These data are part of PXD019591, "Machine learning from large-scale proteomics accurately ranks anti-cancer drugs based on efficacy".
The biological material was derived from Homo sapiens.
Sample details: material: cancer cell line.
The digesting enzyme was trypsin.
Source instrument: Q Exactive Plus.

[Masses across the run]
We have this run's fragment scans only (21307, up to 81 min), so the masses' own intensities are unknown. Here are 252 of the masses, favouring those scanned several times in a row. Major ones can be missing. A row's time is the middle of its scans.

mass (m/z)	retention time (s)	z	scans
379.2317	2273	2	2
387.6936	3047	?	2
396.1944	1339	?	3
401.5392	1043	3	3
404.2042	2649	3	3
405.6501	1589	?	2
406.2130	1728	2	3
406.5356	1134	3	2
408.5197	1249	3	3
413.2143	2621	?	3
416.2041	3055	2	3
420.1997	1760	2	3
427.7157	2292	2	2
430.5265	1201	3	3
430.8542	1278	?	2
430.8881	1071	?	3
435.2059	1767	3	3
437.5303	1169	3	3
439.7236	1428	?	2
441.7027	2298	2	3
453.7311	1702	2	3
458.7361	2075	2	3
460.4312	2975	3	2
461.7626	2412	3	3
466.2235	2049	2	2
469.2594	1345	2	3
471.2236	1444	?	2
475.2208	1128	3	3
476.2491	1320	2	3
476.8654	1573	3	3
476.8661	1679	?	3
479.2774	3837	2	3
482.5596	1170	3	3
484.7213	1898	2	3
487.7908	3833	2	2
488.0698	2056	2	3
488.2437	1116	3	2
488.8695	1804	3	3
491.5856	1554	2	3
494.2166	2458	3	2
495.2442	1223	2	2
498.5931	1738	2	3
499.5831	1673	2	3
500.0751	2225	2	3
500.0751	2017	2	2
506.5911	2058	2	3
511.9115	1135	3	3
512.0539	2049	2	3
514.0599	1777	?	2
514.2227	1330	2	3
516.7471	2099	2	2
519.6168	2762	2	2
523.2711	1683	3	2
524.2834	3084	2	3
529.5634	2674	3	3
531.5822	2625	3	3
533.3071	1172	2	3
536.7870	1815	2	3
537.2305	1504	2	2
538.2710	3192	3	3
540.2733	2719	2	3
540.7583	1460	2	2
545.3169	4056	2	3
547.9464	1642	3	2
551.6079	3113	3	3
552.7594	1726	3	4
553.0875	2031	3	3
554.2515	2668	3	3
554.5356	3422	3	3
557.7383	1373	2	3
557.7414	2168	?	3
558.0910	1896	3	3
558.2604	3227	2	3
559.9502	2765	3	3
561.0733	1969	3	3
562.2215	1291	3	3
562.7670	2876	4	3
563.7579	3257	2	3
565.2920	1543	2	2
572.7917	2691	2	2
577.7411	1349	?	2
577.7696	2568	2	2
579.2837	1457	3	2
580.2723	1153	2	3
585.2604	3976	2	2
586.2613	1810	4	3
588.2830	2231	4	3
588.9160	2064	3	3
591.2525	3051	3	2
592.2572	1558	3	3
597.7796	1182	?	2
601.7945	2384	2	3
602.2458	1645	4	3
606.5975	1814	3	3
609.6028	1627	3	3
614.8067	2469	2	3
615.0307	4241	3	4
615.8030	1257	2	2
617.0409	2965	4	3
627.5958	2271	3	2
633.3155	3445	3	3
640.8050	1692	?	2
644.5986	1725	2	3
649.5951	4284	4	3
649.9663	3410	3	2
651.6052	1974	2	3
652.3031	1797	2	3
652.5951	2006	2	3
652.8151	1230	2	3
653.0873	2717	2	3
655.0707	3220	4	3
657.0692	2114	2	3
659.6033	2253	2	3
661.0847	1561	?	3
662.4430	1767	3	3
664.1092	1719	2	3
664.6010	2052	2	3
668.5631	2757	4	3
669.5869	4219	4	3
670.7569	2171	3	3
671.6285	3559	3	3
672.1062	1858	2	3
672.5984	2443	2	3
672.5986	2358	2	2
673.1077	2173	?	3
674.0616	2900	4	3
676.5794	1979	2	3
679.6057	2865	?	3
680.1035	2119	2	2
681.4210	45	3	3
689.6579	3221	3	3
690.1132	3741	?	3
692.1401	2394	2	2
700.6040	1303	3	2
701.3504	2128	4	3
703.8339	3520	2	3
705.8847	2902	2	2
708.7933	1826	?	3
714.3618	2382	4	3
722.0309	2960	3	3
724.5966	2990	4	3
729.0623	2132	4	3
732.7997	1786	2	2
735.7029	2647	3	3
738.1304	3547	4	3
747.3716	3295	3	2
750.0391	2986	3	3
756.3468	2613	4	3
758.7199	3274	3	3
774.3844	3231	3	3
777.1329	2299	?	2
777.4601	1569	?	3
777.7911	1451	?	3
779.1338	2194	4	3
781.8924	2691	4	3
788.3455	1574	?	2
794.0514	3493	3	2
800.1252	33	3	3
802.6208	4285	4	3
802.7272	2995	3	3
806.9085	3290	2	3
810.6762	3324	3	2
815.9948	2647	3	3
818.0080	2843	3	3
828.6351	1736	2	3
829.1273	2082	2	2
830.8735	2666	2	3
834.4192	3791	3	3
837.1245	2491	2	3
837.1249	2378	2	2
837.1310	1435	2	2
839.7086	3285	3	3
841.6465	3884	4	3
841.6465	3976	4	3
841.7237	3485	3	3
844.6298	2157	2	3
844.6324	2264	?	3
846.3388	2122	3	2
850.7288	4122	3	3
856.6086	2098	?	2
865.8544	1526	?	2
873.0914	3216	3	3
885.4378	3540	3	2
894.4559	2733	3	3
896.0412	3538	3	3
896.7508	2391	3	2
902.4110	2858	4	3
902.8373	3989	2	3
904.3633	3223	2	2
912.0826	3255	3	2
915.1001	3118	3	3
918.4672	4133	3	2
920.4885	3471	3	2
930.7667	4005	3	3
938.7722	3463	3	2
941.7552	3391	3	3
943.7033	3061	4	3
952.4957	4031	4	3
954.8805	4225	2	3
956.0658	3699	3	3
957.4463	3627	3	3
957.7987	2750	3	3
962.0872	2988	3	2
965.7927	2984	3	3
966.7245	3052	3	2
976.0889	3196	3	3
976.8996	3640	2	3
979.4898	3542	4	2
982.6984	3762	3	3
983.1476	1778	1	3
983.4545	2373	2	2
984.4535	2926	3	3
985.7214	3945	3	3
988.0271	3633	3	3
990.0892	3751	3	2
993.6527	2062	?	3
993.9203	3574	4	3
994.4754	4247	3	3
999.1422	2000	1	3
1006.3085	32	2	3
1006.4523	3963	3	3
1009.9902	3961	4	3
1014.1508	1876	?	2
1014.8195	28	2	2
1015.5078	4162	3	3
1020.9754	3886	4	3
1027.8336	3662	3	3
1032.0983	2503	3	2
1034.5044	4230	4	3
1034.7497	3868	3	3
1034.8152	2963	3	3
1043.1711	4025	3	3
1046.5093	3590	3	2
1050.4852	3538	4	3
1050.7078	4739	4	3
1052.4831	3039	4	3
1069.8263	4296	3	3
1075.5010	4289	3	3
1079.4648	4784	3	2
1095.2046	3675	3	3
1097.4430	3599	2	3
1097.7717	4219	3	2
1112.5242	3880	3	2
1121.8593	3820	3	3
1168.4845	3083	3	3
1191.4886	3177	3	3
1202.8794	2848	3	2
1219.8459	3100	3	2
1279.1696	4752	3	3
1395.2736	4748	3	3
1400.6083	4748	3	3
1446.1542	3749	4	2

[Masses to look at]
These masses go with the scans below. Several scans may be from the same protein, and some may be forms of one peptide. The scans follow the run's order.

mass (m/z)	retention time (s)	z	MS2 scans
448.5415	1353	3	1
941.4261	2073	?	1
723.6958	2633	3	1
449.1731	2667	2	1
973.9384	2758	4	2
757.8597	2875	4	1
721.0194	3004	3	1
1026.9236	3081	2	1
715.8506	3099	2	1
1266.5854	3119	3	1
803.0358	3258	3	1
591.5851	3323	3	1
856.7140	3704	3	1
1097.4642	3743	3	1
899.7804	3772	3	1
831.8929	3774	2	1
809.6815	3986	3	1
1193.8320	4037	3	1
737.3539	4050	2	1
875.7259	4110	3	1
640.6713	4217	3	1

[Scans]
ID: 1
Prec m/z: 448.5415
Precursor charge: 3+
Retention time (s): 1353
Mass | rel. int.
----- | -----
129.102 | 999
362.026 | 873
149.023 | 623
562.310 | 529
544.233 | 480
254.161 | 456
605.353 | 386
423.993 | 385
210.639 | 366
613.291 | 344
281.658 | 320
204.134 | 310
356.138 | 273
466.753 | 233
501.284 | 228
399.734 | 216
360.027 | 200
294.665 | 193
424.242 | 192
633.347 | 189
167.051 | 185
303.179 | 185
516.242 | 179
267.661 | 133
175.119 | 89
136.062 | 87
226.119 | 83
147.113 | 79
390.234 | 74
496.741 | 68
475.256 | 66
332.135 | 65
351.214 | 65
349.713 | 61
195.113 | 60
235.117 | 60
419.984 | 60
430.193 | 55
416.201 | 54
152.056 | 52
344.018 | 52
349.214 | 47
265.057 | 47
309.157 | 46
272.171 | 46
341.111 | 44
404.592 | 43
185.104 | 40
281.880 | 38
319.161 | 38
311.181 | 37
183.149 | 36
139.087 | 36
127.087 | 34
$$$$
Top hit: PRPPNAPS[Phospho]QDGK [99%]
Fragment annotation:
mz,ion
129.102,y1-H2O
147.113,y1
204.134,y2
254.161,b2
281.658,b5²⁺
309.157,PPN internal
319.161,y3
351.214,b3
356.138,y6²⁺
430.193,y4-NH3
496.741,y10-H3PO4²⁺
516.242,y5-H3PO4
562.310,b5
605.353,a6
613.291,y6-H3PO4
633.347,b6

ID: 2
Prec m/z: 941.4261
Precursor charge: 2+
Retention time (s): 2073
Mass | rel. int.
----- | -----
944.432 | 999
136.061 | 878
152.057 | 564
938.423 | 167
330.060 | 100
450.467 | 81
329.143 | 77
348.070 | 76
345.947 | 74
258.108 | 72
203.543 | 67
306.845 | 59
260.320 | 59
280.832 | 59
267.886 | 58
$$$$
Top hit: AGEAPTENPAPPTQQSSAE [60%]
Fragment annotation:
mz,ion
258.108,b3
329.143,b4
938.423,b10
944.432,y9

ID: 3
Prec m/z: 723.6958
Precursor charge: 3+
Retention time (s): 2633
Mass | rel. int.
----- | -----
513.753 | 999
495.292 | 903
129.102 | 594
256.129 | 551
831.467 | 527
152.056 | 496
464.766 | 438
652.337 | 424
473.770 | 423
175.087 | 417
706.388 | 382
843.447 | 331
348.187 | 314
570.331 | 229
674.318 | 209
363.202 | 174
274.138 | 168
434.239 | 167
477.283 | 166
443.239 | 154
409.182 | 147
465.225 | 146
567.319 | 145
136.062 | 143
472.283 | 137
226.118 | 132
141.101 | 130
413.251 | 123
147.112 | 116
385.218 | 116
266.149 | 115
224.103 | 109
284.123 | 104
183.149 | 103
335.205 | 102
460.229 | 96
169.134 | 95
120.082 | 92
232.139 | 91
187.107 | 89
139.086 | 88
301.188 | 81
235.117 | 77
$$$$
Top hit: no peptide assigned

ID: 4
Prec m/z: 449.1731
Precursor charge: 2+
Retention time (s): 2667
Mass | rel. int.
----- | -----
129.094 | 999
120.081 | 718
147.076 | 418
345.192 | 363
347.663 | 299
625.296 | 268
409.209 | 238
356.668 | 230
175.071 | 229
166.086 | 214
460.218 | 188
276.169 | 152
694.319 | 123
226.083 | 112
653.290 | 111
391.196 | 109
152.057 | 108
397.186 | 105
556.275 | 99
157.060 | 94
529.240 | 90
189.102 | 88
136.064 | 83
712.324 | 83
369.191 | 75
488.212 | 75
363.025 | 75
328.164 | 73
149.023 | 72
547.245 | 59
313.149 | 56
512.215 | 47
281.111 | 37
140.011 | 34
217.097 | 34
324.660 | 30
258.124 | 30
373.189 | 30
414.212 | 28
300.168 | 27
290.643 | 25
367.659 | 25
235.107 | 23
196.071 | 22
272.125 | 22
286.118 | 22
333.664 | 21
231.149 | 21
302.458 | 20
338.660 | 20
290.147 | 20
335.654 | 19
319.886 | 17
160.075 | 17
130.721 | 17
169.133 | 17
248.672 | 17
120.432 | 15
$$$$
Top hit: SSS[Phospho]FKDF [98%]
Fragment annotation:
mz,ion
120.081,Imm-F
147.076,a2
157.060,b2-H2O
166.086,y1
175.071,b2
276.169,FK internal
281.111,y2
313.149,y5-H3PO4²⁺
356.668,y6-H3PO4²⁺
391.196,y3-H2O
409.209,y3
556.275,y4
625.296,y5-H3PO4
712.324,y6-H3PO4

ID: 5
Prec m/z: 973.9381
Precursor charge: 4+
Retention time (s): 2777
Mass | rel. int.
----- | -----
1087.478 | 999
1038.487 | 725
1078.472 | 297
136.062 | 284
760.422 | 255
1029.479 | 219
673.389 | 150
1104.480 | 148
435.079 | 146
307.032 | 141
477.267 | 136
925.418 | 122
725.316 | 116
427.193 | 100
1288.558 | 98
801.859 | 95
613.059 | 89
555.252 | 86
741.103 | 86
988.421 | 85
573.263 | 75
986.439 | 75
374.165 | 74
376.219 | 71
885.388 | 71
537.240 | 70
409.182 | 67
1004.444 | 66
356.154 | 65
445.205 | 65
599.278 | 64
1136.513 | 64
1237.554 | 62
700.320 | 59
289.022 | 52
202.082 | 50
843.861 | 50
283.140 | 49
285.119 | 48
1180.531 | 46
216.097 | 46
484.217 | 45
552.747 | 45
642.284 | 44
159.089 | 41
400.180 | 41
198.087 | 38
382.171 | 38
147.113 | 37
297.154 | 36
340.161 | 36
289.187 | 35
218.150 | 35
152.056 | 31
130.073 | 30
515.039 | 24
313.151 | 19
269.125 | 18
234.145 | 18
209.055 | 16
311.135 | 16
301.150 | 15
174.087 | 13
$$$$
Top hit: unknown

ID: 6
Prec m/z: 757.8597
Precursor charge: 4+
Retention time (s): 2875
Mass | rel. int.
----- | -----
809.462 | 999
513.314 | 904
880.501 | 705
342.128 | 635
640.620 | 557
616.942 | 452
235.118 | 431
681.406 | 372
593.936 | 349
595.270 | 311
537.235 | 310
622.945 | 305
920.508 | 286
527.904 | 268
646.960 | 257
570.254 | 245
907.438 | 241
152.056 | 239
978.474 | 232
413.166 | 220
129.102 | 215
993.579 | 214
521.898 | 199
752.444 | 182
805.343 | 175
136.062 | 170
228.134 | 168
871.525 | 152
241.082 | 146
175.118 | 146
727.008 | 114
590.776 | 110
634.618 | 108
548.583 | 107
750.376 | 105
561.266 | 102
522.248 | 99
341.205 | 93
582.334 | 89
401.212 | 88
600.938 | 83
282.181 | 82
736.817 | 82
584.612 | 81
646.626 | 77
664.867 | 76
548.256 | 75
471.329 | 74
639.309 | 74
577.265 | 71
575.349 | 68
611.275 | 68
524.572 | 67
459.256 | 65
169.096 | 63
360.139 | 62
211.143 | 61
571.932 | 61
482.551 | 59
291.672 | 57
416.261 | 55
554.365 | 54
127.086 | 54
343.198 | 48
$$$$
Top hit: HPPEQTNGVHT[Phospho]PPHVASALAGAVS[Phospho]PGALR [65%] or HPPEQT[Phospho]NGVHTPPHVASALAGAVS[Phospho]PGALR [30%]
Fragment annotation (best match):
mz,ion
175.118,y1
228.134,GAV internal
235.118,b2
291.672,y6-H3PO4²⁺
341.205,y7-H3PO4²⁺
343.198,ASAL internal
416.261,y4
513.314,y5
537.235,b14³⁺
570.254,b15³⁺
582.334,y6-H3PO4
590.776,b11-H3PO4²⁺
593.936,b16³⁺
622.945,b17³⁺
639.309,b12-H3PO4²⁺
646.626,b18³⁺
681.406,y7-H3PO4
727.008,b21³⁺
736.817,b13²⁺
752.444,y8-H3PO4
805.343,b14²⁺
809.462,y9-H3PO4
880.501,y10-H3PO4
907.438,y9
978.474,y10
993.579,y11-H3PO4

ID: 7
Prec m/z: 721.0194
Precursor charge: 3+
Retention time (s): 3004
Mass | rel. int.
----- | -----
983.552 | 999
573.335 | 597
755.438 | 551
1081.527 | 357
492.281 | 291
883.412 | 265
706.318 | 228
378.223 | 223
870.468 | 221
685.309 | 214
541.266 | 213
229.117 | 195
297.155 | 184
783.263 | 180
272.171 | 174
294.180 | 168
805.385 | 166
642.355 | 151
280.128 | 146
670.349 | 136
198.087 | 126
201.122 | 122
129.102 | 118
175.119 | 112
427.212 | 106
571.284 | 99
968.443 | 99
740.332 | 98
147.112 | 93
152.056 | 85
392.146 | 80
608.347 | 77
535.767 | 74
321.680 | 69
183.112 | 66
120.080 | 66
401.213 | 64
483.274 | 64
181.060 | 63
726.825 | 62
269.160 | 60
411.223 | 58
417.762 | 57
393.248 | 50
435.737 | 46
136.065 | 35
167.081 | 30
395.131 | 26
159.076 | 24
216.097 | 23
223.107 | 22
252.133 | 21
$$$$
Top hit: not identified

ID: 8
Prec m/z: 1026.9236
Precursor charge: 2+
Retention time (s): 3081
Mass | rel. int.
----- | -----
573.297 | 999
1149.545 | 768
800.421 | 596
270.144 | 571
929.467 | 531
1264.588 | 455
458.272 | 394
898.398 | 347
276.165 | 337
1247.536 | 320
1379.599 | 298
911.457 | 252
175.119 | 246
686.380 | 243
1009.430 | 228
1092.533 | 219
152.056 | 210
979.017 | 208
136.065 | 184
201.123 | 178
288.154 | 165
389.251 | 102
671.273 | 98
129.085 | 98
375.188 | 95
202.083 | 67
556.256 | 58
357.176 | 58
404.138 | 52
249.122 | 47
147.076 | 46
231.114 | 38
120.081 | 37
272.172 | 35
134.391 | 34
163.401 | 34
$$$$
Top hit: SSLSSNDDGYENIDS[Phospho]LTR [98%]
Fragment annotation:
mz,ion
147.076,a2
175.119,y1
201.123,SL internal
202.083,SN internal
270.144,b3-H2O
276.165,y2
288.154,b3
357.176,b4-H2O
375.188,b4
389.251,y3
404.138,SSND internal
458.272,y4-H3PO4
556.256,y4
573.297,y5-H3PO4
671.273,y5
686.380,y6-H3PO4
800.421,y7-H3PO4
898.398,y7
929.467,y8-H3PO4
1009.430,y8-H2O
1092.533,y9-H3PO4
1149.545,y10-H3PO4
1247.536,y10
1264.588,y11-H3PO4
1379.599,y12-H3PO4

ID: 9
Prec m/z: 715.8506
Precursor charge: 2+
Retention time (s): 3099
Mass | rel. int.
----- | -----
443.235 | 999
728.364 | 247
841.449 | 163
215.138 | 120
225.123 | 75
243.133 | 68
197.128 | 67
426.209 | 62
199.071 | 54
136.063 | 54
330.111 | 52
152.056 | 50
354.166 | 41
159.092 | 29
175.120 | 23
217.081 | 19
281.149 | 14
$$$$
Top hit: ELESMIGIDPGNR [90%]
Fragment annotation:
mz,ion
175.120,y1
199.071,ES-H2O internal
215.138,a2
217.081,ES internal
225.123,b2-H2O
243.133,b2
354.166,b3-H2O
426.209,y4-NH3
443.235,y4
728.364,y7
841.449,y8

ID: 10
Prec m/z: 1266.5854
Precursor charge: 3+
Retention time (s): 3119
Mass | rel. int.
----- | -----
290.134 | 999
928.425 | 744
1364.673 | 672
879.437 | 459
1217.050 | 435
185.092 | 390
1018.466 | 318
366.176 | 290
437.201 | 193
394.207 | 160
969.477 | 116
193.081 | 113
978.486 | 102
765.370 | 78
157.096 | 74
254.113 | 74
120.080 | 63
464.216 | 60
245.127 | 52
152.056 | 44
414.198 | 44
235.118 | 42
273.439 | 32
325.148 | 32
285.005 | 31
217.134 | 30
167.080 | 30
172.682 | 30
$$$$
Top hit: VEHPNGTGVLGPHS[Phospho]PPAQPTPGPPDNTLQETGTFPSS [50%] or VEHPNGT[Phospho]GVLGPHSPPAQPTPGPPDNTLQETGTFPSS [10%]
Fragment annotation (best match):
mz,ion
120.080,Imm-F
157.096,GV internal
167.080,PS-H2O internal
185.092,PS internal
193.081,y2
217.134,FP-CO internal
235.118,HP internal
245.127,FP internal
290.134,y3
366.176,b3
394.207,PPAQ internal
437.201,y4
879.437,b18-H3PO4²⁺
928.425,b18²⁺
978.486,b20-H3PO4²⁺
1018.466,b20-H2O²⁺
1364.673,b14-H3PO4

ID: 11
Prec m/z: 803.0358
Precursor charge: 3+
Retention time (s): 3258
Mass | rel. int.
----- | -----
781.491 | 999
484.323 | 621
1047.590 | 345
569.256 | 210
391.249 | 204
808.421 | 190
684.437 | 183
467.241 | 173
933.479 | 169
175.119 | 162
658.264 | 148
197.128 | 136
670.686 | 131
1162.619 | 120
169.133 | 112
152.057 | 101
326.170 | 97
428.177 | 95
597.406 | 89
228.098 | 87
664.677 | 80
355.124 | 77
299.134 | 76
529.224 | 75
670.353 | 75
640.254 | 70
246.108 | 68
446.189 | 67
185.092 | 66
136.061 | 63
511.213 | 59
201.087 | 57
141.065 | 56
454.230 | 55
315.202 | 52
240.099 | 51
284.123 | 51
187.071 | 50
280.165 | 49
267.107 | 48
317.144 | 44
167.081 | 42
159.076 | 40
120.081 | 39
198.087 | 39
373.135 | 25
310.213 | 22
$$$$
Top hit: SGTAETEPVEQDS[Phospho]SQPSLPLVR [50%] or SGTAETEPVEQDSS[Phospho]QPSLPLVR [35%] or SGTAET[Phospho]EPVEQDSSQPSLPLVR [5%]
Fragment annotation (best match):
mz,ion
141.065,GT-H2O internal
159.076,GT internal
167.081,PS-H2O internal
169.133,PV-CO internal
175.119,y1
185.092,PS internal
197.128,PV internal
201.087,AE internal
228.098,b3-H2O
246.108,b3
299.134,b4-H2O
310.213,PLV internal
317.144,b4
326.170,EPV internal
355.124,EQD-H2O internal
373.135,EQD internal
391.249,y7²⁺
428.177,b5-H2O
446.189,b5
454.230,PVEQ internal
484.323,y4
529.224,b6-H2O
569.256,PVEQD internal
597.406,y5
658.264,b7-H2O
684.437,y6
781.491,y7

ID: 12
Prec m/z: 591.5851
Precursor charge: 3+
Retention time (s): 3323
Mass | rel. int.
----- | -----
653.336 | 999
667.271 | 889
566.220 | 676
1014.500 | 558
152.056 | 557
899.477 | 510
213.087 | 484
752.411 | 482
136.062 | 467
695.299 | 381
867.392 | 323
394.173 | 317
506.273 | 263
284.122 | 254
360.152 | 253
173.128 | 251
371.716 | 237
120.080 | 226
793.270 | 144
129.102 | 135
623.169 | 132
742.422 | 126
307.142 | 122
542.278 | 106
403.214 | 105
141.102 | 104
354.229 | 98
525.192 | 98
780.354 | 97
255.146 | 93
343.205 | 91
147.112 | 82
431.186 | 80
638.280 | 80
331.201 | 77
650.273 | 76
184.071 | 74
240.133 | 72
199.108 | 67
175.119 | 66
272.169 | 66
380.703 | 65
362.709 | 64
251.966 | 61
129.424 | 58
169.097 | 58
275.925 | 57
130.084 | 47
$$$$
Top hit: NS[Phospho]PEDLGLSLTGDSC[Carbamidomethyl]K [99%]
Fragment annotation:
mz,ion
129.102,y1-H2O
130.084,y1-NH3
147.112,y1
184.071,b2-H3PO4
307.142,y2
394.173,y3
525.192,b5-H3PO4
566.220,y5
623.169,b5
638.280,b6-H3PO4
667.271,y6
695.299,b7-H3PO4
780.354,y7
793.270,b7
867.392,y8

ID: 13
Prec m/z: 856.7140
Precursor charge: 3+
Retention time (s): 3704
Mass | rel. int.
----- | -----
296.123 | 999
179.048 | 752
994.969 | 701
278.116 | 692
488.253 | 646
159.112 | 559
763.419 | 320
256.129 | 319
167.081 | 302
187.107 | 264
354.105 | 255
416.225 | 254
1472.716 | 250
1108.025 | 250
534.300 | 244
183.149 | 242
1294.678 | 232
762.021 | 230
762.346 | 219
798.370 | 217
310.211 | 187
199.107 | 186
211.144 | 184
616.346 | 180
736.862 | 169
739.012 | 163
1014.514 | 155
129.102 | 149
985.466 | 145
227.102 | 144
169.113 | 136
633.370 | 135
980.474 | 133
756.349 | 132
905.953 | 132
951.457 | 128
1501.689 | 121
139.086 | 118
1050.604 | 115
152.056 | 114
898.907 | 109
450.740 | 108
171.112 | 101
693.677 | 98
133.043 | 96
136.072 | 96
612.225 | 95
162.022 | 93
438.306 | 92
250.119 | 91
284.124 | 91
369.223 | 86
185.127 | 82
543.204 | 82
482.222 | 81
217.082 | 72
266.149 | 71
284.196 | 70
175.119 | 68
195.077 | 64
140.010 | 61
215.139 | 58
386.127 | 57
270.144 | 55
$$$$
Top hit: SVS[Phospho]PESNDSISEELNHFKPIVC[Carbamidomethyl] [95%]
Fragment annotation:
mz,ion
133.043,Imm-C(cam)
159.112,a2
179.048,y1
183.149,PI-CO internal
187.107,b2
199.107,PE-CO internal
211.144,PI internal
217.082,ES internal
227.102,PE internal
256.129,b3-H3PO4
278.116,y2
310.211,PIV internal
354.105,b3
438.306,KPIV internal
450.740,y7²⁺
482.222,b5-H3PO4
488.253,y4
543.204,PESND internal
616.346,y5
736.862,y12²⁺
739.012,y19³⁺
763.419,y6
951.457,y16²⁺
994.969,y17²⁺
1014.514,y8
1108.025,y19²⁺
1472.716,y12

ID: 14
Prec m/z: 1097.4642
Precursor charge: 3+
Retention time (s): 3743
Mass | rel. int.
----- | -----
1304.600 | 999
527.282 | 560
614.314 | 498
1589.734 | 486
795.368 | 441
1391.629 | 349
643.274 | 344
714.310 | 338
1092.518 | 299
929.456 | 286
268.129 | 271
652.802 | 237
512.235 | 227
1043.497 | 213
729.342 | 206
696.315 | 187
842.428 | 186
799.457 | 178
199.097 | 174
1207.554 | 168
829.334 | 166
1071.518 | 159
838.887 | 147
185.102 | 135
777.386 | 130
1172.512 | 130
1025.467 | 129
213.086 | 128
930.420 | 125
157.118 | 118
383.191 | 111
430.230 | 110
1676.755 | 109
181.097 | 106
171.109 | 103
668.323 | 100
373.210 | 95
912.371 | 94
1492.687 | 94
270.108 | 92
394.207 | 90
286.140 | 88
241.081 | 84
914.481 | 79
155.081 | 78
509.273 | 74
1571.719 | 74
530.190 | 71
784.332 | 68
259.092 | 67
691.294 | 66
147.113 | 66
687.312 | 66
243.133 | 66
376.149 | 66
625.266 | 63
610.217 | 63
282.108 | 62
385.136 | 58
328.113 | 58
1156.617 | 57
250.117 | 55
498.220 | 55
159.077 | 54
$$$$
Top hit: ALS[Phospho]EEMADTLEEGSASPTSPDYSLDSPGPEK [99%]
Fragment annotation:
mz,ion
147.113,y1
155.081,PG internal
159.077,SA internal
213.086,PD internal
241.081,EE-H2O internal
243.133,LE internal
259.092,EE internal
268.129,SPT-H2O internal
286.140,SPT internal
373.210,y3
376.149,PDY internal
383.191,b4-H3PO4
430.230,y4
498.220,PTSPD internal
509.273,y5-H2O
512.235,b5-H3PO4
527.282,y5
610.217,b5
614.314,y6
643.274,b6-H3PO4
652.802,y12²⁺
687.312,y13-H2O²⁺
691.294,PDYSLD internal
696.315,y13²⁺
714.310,b7-H3PO4
729.342,y7
795.368,y15²⁺
829.334,b8-H3PO4
838.887,y16²⁺
842.428,y8
929.456,y9
1092.518,y10
1172.512,b11-H3PO4
1207.554,y11
1304.600,y12
1391.629,y13
1492.687,y14
1571.719,y15-H2O
1589.734,y15
1676.755,y16

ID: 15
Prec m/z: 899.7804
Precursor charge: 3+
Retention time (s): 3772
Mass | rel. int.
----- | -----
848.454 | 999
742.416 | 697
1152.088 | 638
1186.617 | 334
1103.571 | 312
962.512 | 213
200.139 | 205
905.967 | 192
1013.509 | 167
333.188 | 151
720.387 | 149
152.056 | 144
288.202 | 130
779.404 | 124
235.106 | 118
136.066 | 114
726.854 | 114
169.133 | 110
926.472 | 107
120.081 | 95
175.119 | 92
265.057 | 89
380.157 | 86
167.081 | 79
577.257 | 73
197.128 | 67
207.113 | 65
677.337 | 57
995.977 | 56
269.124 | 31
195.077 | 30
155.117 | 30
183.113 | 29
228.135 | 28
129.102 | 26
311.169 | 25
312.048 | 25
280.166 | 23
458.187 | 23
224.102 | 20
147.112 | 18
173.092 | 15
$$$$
Top hit: NIPS[Phospho]PGQLDPDTRIPVINLEDGTR [90%]
Fragment annotation:
mz,ion
169.133,PV-CO internal
175.119,y1
197.128,PV internal
200.139,a2
228.135,b2
265.057,PS[Phospho] internal
333.188,y3
577.257,y5
742.416,y13²⁺
848.454,y15²⁺
905.967,y16²⁺
962.512,y17²⁺
995.977,b18-NH3²⁺
1103.571,y20²⁺
1186.617,y22-H3PO4²⁺

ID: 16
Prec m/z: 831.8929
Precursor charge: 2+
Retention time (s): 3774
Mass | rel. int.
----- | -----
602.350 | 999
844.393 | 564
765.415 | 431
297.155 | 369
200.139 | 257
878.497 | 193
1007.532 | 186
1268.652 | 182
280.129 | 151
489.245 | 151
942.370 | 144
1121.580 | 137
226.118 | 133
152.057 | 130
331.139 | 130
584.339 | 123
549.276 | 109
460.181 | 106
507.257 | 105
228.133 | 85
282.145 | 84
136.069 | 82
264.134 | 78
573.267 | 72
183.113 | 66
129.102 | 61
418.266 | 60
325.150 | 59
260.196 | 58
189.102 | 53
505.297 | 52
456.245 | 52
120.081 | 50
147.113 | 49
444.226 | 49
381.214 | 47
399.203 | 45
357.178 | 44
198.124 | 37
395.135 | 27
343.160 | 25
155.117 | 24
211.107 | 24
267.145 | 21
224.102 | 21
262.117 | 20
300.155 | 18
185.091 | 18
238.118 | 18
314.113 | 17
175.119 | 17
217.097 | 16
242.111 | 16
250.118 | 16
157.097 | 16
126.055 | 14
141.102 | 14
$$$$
Top hit: NLS[Phospho]FNELYPSGTLK [99%]
Fragment annotation:
mz,ion
120.081,Imm-F
129.102,y1-H2O
147.113,y1
157.097,PS-CO internal
185.091,PS internal
200.139,a2
211.107,b2-NH3
224.102,PSG-H2O internal
228.133,b2
242.111,PSG internal
260.196,y2
262.117,FN internal
297.155,b3-H3PO4
343.160,PSGT internal
357.178,NEL internal
395.135,b3
418.266,y4
444.226,b4-H3PO4
456.245,PSGTL internal
505.297,y5
584.339,y6-H2O
602.350,y6
765.415,y7
878.497,y8
1007.532,y9
1121.580,y10
1268.652,y11

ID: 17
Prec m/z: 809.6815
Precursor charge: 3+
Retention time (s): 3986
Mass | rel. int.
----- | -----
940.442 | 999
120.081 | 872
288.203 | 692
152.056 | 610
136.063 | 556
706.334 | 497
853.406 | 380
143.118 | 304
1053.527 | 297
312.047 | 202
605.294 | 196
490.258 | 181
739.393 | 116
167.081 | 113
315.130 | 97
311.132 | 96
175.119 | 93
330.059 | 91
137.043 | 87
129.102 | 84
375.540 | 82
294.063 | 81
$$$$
Top hit: SSSGSSVQS[Phospho]PQDFLSFTDSDLR [45%] or S[Phospho]SSGSSVQSPQDFLSFTDSDLR [10%] or SS[Phospho]SGSSVQSPQDFLSFTDSDLR [10%] or SSSGS[Phospho]SVQSPQDFLSFTDSDLR [10%]
Fragment annotation (best match):
mz,ion
120.081,Imm-F
175.119,y1
288.203,y2
490.258,y4
605.294,y5
706.334,y6
853.406,y7
940.442,y8
1053.527,y9

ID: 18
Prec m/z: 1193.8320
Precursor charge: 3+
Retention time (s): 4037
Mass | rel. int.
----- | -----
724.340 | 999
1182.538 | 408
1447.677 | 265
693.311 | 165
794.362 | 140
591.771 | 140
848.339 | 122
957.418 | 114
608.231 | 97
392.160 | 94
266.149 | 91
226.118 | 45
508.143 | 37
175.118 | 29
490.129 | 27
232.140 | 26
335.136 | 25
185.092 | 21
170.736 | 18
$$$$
Top hit: QAS[Phospho]TGSELC[Carbamidomethyl]SPSPGSGSFGEEPPAPQYTGPFC[Carbamidomethyl]GR [15%] or QASTGSELC[Carbamidomethyl]S[Phospho]PSPGSGSFGEEPPAPQYTGPFC[Carbamidomethyl]GR [15%] or QASTGSELC[Carbamidomethyl]SPS[Phospho]PGSGSFGEEPPAPQYTGPFC[Carbamidomethyl]GR [15%]
Fragment annotation (best match):
mz,ion
175.118,y1
185.092,SP internal
226.118,PQ internal
232.140,y2
266.149,PPA internal
508.143,b5-NH3
591.771,y10²⁺
693.311,y6
724.340,y13²⁺
794.362,y7
957.418,y8
1182.538,y10
1447.677,y13

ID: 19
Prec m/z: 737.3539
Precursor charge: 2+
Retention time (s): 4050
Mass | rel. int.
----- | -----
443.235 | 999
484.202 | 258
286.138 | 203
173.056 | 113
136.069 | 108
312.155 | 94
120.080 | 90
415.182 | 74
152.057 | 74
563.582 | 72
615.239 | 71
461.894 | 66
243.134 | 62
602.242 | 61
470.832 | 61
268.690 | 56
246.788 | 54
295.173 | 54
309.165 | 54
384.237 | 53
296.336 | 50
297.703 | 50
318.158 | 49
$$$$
Top hit: [Carbamyl]-ELESMIGIDPGNR [40%]
Fragment annotation:
mz,ion
173.056,b1
243.134,LE internal
286.138,b2
415.182,b3
443.235,y4
484.202,b4-H2O
615.239,b5-H2O

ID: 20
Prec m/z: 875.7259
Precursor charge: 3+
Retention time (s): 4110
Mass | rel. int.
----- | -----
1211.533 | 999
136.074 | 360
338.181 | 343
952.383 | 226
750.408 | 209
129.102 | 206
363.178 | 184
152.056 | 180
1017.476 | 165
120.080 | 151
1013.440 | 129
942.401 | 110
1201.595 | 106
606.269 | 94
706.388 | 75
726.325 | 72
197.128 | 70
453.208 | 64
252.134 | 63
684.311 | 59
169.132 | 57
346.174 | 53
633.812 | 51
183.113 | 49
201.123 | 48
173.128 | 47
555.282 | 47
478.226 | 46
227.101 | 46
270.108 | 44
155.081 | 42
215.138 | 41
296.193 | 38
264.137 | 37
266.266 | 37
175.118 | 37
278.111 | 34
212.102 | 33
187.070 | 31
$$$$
Top hit: APS[Phospho]PPTTYGYISVPTASEFTDMGR [50%] or APSPPTTY[Phospho]GYISVPTASEFTDMGR [10%] or APSPPTT[Phospho]YGYISVPTASEFTDMGR [10%] or APSPPT[Phospho]TYGYISVPTASEFTDMGR [10%]
Fragment annotation (best match):
mz,ion
120.080,Imm-F
136.074,Imm-Y
169.132,VP-CO internal
173.128,IS-CO internal
175.118,y1
183.113,IS-H2O internal
197.128,VP internal
201.123,IS internal
363.178,y3
606.269,y11²⁺
726.325,y6
942.401,y8
952.383,b9
1013.440,y9
1017.476,b10-H3PO4
1211.533,y11

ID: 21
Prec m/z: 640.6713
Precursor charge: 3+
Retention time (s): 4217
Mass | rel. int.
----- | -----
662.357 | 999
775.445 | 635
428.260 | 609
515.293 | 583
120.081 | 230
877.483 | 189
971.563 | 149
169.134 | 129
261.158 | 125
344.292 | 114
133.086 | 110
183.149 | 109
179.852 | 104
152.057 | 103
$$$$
Top hit: GLPLGSAVSS[Phospho]PVLFSPVGR [60%] or GLPLGSAVS[Phospho]SPVLFSPVGR [15%] or GLPLGS[Phospho]AVSSPVLFSPVGR [15%]
Fragment annotation (best match):
mz,ion
120.081,Imm-F
261.158,LF internal
428.260,y4
515.293,y5
662.357,y6
775.445,y7
971.563,y9

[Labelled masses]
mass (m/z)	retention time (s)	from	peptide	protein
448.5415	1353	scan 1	PRPPNAPS[Phospho]QDGK	YBX3
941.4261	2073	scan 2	AGEAPTENPAPPTQQSSAE (uncertain)	YBX3, if the peptide is right
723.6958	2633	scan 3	unlabelled	-
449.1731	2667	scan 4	SSS[Phospho]FKDF	SASH3
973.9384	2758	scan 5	unlabelled	-
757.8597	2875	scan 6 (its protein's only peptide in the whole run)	HPPEQTNGVHT[Phospho]PPHVASALAGAVS[Phospho]PGALR (site uncertain)	FBXO42 (rests on one peptide)
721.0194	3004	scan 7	unlabelled	-
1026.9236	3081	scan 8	SSLSSNDDGYENIDS[Phospho]LTR	GCSAML
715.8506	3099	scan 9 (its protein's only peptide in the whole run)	ELESMIGIDPGNR	DGLUCY (rests on one peptide)
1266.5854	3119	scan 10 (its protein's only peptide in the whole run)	VEHPNGTGVLGPHS[Phospho]PPAQPTPGPPDNTLQETGTFPSS (uncertain)	TRMT2A, if the peptide is right (rests on one peptide)
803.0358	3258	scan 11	SGTAETEPVEQDS[Phospho]SQPSLPLVR (site uncertain)	TP53BP1
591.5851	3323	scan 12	NS[Phospho]PEDLGLSLTGDSC[Carbamidomethyl]K	TP53BP1
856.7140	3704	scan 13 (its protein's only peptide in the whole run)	SVS[Phospho]PESNDSISEELNHFKPIVC[Carbamidomethyl]	RNF169 (rests on one peptide)
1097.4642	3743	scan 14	ALS[Phospho]EEMADTLEEGSASPTSPDYSLDSPGPEK	SASH3
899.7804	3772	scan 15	NIPS[Phospho]PGQLDPDTRIPVINLEDGTR	CHD7
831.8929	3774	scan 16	NLS[Phospho]FNELYPSGTLK	AHCTF1
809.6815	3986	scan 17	SSSGSSVQS[Phospho]PQDFLSFTDSDLR (only a guess)	MLLT10, if the peptide is right
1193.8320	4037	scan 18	QAS[Phospho]TGSELC[Carbamidomethyl]SPSPGSGSFGEEPPAPQYTGPFC[Carbamidomethyl]GR (only a guess)	SASH3, if the peptide is right
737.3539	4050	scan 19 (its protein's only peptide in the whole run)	[Carbamyl]-ELESMIGIDPGNR (only a guess)	DGLUCY, if the peptide is right (rests on one peptide)
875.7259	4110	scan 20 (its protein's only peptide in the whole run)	APS[Phospho]PPTTYGYISVPTASEFTDMGR (uncertain)	ROBO4, if the peptide is right (rests on one peptide)
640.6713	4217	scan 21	GLPLGSAVSS[Phospho]PVLFSPVGR (site uncertain)	NUP133

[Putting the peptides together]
- Scans 4 and 14: 2 peptides of SAM and SH3 domain-containing protein 3 (SASH3, O75995). These scans cover residues 25-31 and 95-125 of its 380 residues. Scan 18 may belong here too.
- Scans 11 and 12: 2 peptides of TP53-binding protein 1 (TP53BP1, Q12888). These scans cover residues 499-514 and 818-839 of its 1972 residues.